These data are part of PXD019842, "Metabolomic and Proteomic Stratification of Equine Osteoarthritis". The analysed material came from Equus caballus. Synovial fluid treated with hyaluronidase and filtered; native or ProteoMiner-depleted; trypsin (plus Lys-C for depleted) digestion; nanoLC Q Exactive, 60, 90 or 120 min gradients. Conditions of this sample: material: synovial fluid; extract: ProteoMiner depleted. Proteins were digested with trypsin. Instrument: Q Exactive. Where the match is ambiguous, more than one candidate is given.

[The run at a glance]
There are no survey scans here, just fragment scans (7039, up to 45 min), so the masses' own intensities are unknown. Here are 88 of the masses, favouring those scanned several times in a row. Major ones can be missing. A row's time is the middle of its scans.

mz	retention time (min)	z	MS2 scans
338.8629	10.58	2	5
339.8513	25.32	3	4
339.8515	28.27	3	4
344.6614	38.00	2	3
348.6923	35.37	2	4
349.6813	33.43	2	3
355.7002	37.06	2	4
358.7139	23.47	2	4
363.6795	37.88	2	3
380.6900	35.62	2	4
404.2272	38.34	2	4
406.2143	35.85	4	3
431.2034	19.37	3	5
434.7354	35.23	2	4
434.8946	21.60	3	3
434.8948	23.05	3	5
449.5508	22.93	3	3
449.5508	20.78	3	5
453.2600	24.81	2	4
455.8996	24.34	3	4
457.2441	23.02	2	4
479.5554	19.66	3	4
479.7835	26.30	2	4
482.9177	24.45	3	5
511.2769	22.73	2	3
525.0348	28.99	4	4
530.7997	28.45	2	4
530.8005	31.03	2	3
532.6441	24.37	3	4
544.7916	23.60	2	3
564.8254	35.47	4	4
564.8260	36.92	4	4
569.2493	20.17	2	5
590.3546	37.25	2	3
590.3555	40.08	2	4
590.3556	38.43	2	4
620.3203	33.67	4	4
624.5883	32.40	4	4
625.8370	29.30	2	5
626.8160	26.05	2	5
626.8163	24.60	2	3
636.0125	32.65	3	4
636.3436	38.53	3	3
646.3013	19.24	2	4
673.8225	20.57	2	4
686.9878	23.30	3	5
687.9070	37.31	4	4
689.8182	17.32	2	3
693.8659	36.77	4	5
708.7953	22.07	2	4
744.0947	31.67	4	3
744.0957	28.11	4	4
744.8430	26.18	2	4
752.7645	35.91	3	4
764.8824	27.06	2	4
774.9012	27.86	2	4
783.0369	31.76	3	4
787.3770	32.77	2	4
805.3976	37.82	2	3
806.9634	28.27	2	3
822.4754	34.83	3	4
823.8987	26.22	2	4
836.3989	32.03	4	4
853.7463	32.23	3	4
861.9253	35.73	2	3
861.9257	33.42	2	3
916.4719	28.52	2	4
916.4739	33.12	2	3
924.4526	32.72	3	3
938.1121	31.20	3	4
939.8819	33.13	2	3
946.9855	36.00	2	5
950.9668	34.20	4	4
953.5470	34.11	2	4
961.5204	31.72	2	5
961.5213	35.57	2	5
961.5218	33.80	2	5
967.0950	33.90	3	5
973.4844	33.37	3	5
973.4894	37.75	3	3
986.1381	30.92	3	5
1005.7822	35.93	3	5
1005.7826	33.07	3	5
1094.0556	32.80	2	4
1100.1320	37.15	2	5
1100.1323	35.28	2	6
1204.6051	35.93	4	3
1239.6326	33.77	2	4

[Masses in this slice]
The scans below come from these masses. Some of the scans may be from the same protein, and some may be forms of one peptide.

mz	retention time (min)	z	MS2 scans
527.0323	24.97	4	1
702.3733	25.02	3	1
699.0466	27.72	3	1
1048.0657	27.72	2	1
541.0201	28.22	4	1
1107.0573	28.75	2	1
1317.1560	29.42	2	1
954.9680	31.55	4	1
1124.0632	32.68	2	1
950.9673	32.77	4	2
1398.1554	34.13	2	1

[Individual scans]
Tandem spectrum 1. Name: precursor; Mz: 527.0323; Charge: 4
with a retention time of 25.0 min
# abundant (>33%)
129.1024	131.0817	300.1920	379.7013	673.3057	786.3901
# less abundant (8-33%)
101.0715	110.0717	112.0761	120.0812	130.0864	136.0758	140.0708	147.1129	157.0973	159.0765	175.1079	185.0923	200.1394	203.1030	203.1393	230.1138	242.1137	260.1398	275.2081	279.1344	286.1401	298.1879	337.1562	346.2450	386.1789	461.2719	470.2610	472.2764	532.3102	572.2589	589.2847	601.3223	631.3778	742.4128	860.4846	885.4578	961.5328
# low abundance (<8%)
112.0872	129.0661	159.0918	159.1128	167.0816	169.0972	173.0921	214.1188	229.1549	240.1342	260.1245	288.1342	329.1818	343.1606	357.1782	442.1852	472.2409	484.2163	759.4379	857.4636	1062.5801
Candidate sequences:
  TWRNDLVSATTTQVADAKK - very strong
Peak annotations: {"101.0715": "imm. Q", "112.0872": "imm. R-NH3", "129.1024": "y1-H2O+", "130.0864": "y1-NH3+", "147.1129": "y1+", "159.0918": "imm. W", "242.1137": "int SAT-H2O", "260.1245": "int SAT", "260.1398": "a2+", "275.2081": "y2+", "286.1401": "int VAD", "288.1342": "b2+", "300.1920": "int LVS", "329.1818": "int TQV", "337.1562": "b5++", "343.1606": "int NDL", "346.2450": "y3+", "357.1782": "int VADA", "386.1789": "int RND", "461.2719": "y4+", "532.3102": "y5+", "572.2589": "int WRND", "631.3778": "y6+", "673.3057": "b5+", "742.4128": "y7-NH3+", "759.4379": "y7+", "786.3901": "b6+", "857.4636": "a7+", "860.4846": "y8+", "885.4578": "b7+", "961.5328": "y9+", "1062.5801": "y10+"}

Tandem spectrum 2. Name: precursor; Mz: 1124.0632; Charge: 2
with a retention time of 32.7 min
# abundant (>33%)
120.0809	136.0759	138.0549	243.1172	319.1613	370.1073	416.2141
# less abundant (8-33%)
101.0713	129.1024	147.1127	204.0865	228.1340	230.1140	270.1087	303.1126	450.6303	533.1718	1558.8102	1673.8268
Candidate sequences:
  DEVREVLLQTFLDDASPGDK - strong
Peak annotations: {"101.0713": "imm. Q", "120.0809": "imm. F", "129.1024": "y1-H2O+", "147.1127": "y1+", "230.1140": "int QT", "270.1087": "int PGD", "319.1613": "y3+", "416.2141": "y4+", "1558.8102": "b13+", "1673.8268": "b14+"}

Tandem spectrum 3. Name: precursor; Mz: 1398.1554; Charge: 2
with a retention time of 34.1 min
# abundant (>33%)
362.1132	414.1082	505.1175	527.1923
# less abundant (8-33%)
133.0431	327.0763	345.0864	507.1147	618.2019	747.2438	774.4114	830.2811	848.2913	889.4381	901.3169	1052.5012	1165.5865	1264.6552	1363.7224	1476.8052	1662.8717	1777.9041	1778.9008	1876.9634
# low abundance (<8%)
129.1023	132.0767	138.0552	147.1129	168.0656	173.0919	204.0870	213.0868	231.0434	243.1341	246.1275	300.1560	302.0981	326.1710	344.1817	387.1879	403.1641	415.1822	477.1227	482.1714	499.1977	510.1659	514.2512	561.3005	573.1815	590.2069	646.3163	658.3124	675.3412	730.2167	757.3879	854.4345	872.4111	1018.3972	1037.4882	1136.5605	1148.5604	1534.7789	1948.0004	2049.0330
Candidate sequences:
  C(+39.99)SNC(+57.02)LETAVDGELVVLYDVNREEK - moderate
Peak annotations: {"129.1023": "y1-H2O+", "133.0431": "imm. C(cam)", "147.1129": "y1+", "173.0919": "int TA", "231.0434": "b2+", "243.1341": "int LE", "300.1560": "int GEL", "302.0981": "int DGE", "326.1710": "int LET-H2O", "327.0763": "b3-H2O+", "344.1817": "int LET", "345.0864": "b3+", "362.1132": "int SNC(+57.02)", "387.1879": "y3-H2O+", "403.1641": "int C(+57.02)LE", "415.1822": "int DGEL", "477.1227": "a4+", "505.1175": "b4+", "561.3005": "y4+", "590.2069": "a5+", "618.2019": "b5+", "658.3124": "y5-NH3+", "675.3412": "y5+", "730.2167": "b6-NH3+", "747.2438": "b6+", "757.3879": "y6-NH3+", "774.4114": "y6+", "830.2811": "b7-H2O+", "848.2913": "b7+", "872.4111": "y7-NH3+", "889.4381": "y7+", "901.3169": "b8-H2O+", "1018.3972": "b9+", "1052.5012": "y8+", "1148.5604": "y9-NH3+", "1165.5865": "y9+", "1264.6552": "y10+", "1363.7224": "y11+", "1476.8052": "y12+", "1662.8717": "y14+", "1777.9041": "y15+", "1778.9008": "y15+ isotope", "1876.9634": "y16+", "1948.0004": "y17+", "2049.0330": "y18+"}

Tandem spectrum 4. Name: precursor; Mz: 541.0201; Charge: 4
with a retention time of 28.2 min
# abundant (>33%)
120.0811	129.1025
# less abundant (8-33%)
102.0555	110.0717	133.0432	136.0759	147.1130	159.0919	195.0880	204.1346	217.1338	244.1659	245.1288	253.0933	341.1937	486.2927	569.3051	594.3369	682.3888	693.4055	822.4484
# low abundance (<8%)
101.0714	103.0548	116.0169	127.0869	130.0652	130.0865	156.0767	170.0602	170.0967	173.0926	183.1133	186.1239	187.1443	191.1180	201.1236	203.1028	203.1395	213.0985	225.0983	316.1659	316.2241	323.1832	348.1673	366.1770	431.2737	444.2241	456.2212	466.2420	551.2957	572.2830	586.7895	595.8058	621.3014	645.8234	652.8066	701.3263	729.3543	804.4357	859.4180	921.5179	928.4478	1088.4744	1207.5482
Candidate sequences:
  PFAQGALRSEDC(+57.02)FILDHGK - very strong
Peak annotations: {"101.0714": "imm. Q", "102.0555": "imm. E", "110.0717": "imm. H", "120.0811": "imm. F", "129.1025": "y1-H2O+", "130.0865": "y1-NH3+", "133.0432": "imm. C(cam)", "147.1130": "y1+", "186.1239": "y2-H2O+", "195.0880": "int HG", "204.1346": "y2+", "217.1338": "a2+", "225.0983": "int DH-CO", "245.1288": "b2+", "253.0933": "int DH", "316.1659": "b3+", "323.1832": "y3-H2O+", "341.1937": "y3+", "366.1770": "int LDH", "444.2241": "b4+", "456.2212": "y4+", "551.2957": "y5-H2O+", "569.3051": "y5+", "572.2830": "b6+", "586.7895": "b11++", "682.3888": "y6+", "859.4180": "y15++"}

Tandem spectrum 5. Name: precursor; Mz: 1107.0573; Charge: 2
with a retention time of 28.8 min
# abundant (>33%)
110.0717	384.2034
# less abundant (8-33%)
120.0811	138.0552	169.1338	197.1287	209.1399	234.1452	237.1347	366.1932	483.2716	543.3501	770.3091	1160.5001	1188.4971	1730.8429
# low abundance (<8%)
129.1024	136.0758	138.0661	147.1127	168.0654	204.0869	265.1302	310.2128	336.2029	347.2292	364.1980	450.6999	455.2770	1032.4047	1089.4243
Candidate sequences:
  FVHVPDTFDGHFDGVPVISK - strong
Peak annotations: {"110.0717": "imm. H", "120.0811": "imm. F", "129.1024": "y1-H2O+", "147.1127": "y1+", "169.1338": "int VP-CO", "197.1287": "int VP", "209.1399": "int VH-CO", "234.1452": "y2+", "237.1347": "int VH", "310.2128": "int PVI", "336.2029": "int VHV", "347.2292": "y3+", "366.1932": "b3-H2O+", "384.2034": "b3+", "455.2770": "a4+", "483.2716": "b4+", "543.3501": "y5+", "1730.8429": "y16+"}

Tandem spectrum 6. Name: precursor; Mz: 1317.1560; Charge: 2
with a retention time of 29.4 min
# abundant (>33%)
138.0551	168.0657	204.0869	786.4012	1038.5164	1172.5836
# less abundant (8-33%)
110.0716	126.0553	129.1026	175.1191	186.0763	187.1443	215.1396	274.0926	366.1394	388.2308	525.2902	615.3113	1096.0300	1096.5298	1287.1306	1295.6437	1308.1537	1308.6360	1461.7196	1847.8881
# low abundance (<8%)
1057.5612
Candidate sequences:
  TILDDLRTEDQFSVVDFNHNVR - strong
Peak annotations: {"110.0716": "imm. H", "175.1191": "y1+", "187.1443": "a2+", "215.1396": "b2+", "388.2308": "y3+", "525.2902": "y4+", "786.4012": "y6+", "1038.5164": "y17++", "1057.5612": "b9+", "1096.0300": "y18++", "1096.5298": "y18++ isotope", "1172.5836": "b10+", "1308.1537": "parent-H2O++", "1308.6360": "parent-NH3++", "1461.7196": "y12+", "1847.8881": "b16+"}

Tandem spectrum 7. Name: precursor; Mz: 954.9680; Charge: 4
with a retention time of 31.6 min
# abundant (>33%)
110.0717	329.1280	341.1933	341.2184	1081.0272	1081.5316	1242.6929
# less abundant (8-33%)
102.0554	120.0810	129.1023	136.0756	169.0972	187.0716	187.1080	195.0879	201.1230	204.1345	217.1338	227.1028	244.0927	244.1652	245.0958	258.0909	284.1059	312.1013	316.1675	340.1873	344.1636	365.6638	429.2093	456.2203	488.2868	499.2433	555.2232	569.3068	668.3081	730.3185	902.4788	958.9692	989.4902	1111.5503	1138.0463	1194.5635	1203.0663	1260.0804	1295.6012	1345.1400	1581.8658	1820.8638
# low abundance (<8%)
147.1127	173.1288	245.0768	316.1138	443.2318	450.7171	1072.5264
Compared with scan 4, the neutral mass is about 1655.79 Da heavier. Shared peaks include scan 4's y1+, y2+, y3+, y4+ and y5+.
Candidate sequences:
  VSNGAGPM(+15.99)VVSLVADENPFAQGALRSEDC(+57.02)FILDHGK - strong
Peak annotations: {"102.0554": "imm. E", "110.0717": "imm. H", "120.0810": "imm. F", "129.1023": "y1-H2O+", "147.1127": "y1+", "169.0972": "b2-H2O+", "187.1080": "b2+", "204.1345": "y2+", "316.1138": "int ADE", "316.1675": "int PFA", "341.1933": "y3+", "344.1636": "int PM(+15.99)V", "429.2093": "b5+", "443.2318": "int PM(+15.99)VV", "456.2203": "y4+", "569.3068": "y5+", "730.3185": "b8+", "958.9692": "y17++", "989.4902": "y8+", "1081.0272": "y19++", "1081.5316": "y19++ isotope", "1111.5503": "b12-NH3+", "1138.0463": "y20++", "1260.0804": "y22++", "1295.6012": "y23++", "1345.1400": "y24++"}

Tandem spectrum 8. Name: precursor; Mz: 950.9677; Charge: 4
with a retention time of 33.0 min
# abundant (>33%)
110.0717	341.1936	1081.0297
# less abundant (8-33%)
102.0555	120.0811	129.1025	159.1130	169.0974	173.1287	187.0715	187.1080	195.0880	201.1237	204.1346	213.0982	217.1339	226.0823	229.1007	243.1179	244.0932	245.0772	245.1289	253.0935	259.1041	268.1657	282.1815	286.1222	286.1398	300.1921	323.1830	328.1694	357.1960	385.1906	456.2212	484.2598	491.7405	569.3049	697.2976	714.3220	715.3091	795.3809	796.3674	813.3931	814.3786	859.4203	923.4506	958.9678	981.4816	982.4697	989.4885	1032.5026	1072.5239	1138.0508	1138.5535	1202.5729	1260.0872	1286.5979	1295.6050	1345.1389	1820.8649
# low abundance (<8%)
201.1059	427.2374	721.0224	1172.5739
Compared with scan 7, the neutral mass is about 16.00 Da lighter. Shared peaks include scan 7's y5+, y8+, y17++, y19++, y20++, y22++, y23++ and y24++. Moved by the same mass: that scan's b8+ to 714.3220.
Candidate sequences:
  VSNGAGPMVVSLVADENPFAQGALRSEDC(+57.02)FILDHGK - very strong
Peak annotations: {"102.0555": "imm. E", "110.0717": "imm. H", "120.0811": "imm. F", "129.1025": "y1-H2O+", "159.1130": "a2+", "169.0974": "b2-H2O+", "173.1287": "int SL-CO", "187.0715": "int AD", "187.1080": "b2+", "195.0880": "int HG", "201.1059": "int PM-CO", "201.1237": "int SL", "204.1346": "y2+", "217.1339": "int PF-CO", "226.0823": "int EN-H2O", "229.1007": "int PM", "244.0932": "int EN", "245.0772": "int DE", "245.1289": "int PF", "253.0935": "int DH", "259.1041": "int SNG", "282.1815": "int VSL-H2O", "286.1222": "int GPM", "286.1398": "int VAD", "300.1921": "int VSL", "323.1830": "y3-H2O+", "328.1694": "int PMV", "341.1936": "y3+", "385.1906": "int GPMV", "427.2374": "int PMVV", "456.2212": "y4+", "569.3049": "y5+", "697.2976": "b8-NH3+", "714.3220": "b8+", "721.0224": "y19+++", "796.3674": "b9-NH3+", "813.3931": "b9+", "859.4203": "y15++", "923.4506": "y16++", "958.9678": "y17++", "981.4816": "b11-H2O+", "982.4697": "b11-NH3+", "989.4885": "y8+", "1032.5026": "y18++", "1072.5239": "y19-NH3++", "1081.0297": "y19++", "1138.0508": "y20++", "1138.5535": "y20++ isotope", "1202.5729": "y21++", "1260.0872": "y22++", "1286.5979": "y23-H2O++", "1295.6050": "y23++", "1345.1389": "y24++"}

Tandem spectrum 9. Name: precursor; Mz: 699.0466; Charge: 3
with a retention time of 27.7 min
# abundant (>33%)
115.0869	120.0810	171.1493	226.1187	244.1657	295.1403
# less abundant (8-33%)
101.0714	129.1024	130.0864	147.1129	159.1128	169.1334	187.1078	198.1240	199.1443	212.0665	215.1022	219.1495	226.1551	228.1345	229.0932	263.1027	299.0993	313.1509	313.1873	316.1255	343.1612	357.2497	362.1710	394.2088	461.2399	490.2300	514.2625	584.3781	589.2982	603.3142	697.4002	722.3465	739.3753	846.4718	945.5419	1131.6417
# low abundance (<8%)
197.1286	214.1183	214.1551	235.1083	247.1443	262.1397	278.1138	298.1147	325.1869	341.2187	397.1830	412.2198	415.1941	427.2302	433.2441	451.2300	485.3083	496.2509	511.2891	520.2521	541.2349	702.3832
Candidate sequences:
  VVNNSPQPQSVVFDVQIPK - very strong
Peak annotations: {"101.0714": "imm. Q", "120.0810": "imm. F", "129.1024": "y1-H2O+", "130.0864": "y1-NH3+", "147.1129": "y1+", "171.1493": "a2+", "199.1443": "b2+", "226.1551": "y2-H2O+", "244.1657": "y2+", "295.1403": "int SPQ-H2O", "298.1147": "int NNS-H2O", "313.1509": "int SPQ", "313.1873": "b3+", "316.1255": "int NNS", "341.2187": "int VQI", "343.1612": "int DVQ", "357.2497": "y3+", "362.1710": "int VFD", "412.2198": "int PQSV", "415.1941": "int VNNS", "427.2302": "b4+", "433.2441": "int SVVF", "451.2300": "int PQPQ", "461.2399": "int VVFD", "485.3083": "y4+", "490.2300": "int FDVQ", "496.2509": "b5-H2O+", "511.2891": "int PQSVV", "514.2625": "b5+", "584.3781": "y5+", "722.3465": "b7-NH3+", "739.3753": "b7+", "846.4718": "y7+", "945.5419": "y8+", "1131.6417": "y10+"}

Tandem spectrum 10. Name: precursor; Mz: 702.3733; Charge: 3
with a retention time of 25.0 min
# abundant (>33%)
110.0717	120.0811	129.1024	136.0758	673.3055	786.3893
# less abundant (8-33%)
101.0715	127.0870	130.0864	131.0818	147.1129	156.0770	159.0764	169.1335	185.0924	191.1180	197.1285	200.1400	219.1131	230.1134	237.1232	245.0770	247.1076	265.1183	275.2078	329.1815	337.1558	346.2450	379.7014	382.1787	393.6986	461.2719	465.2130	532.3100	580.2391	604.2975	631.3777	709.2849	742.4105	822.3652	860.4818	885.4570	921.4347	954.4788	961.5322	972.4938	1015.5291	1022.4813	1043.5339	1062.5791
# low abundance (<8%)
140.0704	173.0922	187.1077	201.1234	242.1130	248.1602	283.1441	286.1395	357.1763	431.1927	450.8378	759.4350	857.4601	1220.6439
Same neutral mass as scan 1, at another charge and at about the same time. The peaks in common include that scan's y3+, y4+, y5+, y6+, y7+, y8+, y9+ and y10+.
Candidate sequences:
  TWRNDLVSATTTQVADAKK - very strong
Peak annotations: {"101.0715": "imm. Q", "129.1024": "y1-H2O+", "130.0864": "y1-NH3+", "147.1129": "y1+", "275.2078": "y2+", "286.1395": "int VAD", "329.1815": "int TQV", "337.1558": "b5++", "346.2450": "y3+", "357.1763": "int VADA", "393.6986": "b6++", "461.2719": "y4+", "532.3100": "y5+", "631.3777": "y6+", "673.3055": "b5+", "742.4105": "y7-NH3+", "759.4350": "y7+", "786.3893": "b6+", "857.4601": "a7+", "860.4818": "y8+", "885.4570": "b7+", "954.4788": "b8-H2O+", "961.5322": "y9+", "972.4938": "b8+", "1015.5291": "a9+", "1043.5339": "b9+", "1062.5791": "y10+", "1220.6439": "y12+"}

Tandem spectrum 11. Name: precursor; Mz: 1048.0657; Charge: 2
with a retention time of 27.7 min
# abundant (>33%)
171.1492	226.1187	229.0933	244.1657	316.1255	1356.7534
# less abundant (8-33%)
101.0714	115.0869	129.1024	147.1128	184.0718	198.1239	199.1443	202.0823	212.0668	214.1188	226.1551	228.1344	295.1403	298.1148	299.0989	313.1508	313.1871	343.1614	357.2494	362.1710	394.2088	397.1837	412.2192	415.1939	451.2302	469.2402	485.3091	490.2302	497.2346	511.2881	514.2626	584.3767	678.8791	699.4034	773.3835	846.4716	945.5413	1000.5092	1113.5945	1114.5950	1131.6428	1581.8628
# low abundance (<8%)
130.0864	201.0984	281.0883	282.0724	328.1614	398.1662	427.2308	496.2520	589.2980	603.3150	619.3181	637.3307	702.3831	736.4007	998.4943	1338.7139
The same neutral mass as scan 9, in a different charge state and at about the same time. Shared peaks include that scan's y1+, y2+, y3+, y4+, y5+, y7+, y8+ and y10+.
Candidate sequences:
  VVNNSPQPQSVVFDVQIPK - very strong
Peak annotations: {"101.0714": "imm. Q", "129.1024": "y1-H2O+", "130.0864": "y1-NH3+", "147.1128": "y1+", "171.1492": "a2+", "199.1443": "b2+", "226.1551": "y2-H2O+", "244.1657": "y2+", "295.1403": "int SPQ-H2O", "298.1148": "int NNS-H2O", "313.1508": "int SPQ", "313.1871": "b3+", "316.1255": "int NNS", "328.1614": "int VNN", "343.1614": "int DVQ", "357.2494": "y3+", "362.1710": "int VFD", "412.2192": "int PQSV", "415.1939": "int VNNS", "427.2308": "b4+", "451.2302": "int PQPQ", "485.3091": "y4+", "490.2302": "int FDVQ", "496.2520": "b5-H2O+", "497.2346": "b5-NH3+", "511.2881": "int PQSVV", "514.2626": "b5+", "584.3767": "y5+", "637.3307": "int PQPQSV", "678.8791": "y12++", "699.4034": "y6+", "846.4716": "y7+", "945.5413": "y8+", "1131.6428": "y10+", "1356.7534": "y12+", "1581.8628": "y14+"}

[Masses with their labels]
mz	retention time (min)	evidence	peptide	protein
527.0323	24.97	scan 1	TWRNDLVSATTTQVADAKK	ITIH2
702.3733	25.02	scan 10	TWRNDLVSATTTQVADAKK	ITIH2
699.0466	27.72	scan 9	VVNNSPQPQSVVFDVQIPK	ITIH2
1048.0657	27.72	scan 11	VVNNSPQPQSVVFDVQIPK	ITIH2
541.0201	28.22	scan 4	PFAQGALRSEDC(+57.02)FILDHGK	GSN
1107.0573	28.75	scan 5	FVHVPDTFDGHFDGVPVISK	ITIH2
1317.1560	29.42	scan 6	TILDDLRTEDQFSVVDFNHNVR	ITIH2
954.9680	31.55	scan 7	VSNGAGPM(+15.99)VVSLVADENPFAQGALRSEDC(+57.02)FILDHGK	GSN
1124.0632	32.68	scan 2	DEVREVLLQTFLDDASPGDK	APOB
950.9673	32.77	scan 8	VSNGAGPMVVSLVADENPFAQGALRSEDC(+57.02)FILDHGK	GSN
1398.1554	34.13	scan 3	C(+39.99)SNC(+57.02)LETAVDGELVVLYDVNREEK (uncertain)	ITIH2, if the peptide is right

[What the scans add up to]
- Scans 1, 5, 6, 9, 10 and 11: 4 peptides of Inter-alpha-trypsin inhibitor heavy chain 2 (ITIH2, F7DAF6). These scans cover residues 94-112, 223-242 and 335-375 of its 946 residues. Scan 3 may belong here too.
- Scans 4, 7 and 8: 2 peptides of Gelsolin (GSN, Q28372). These scans cover residues 252-287 of its 731 residues.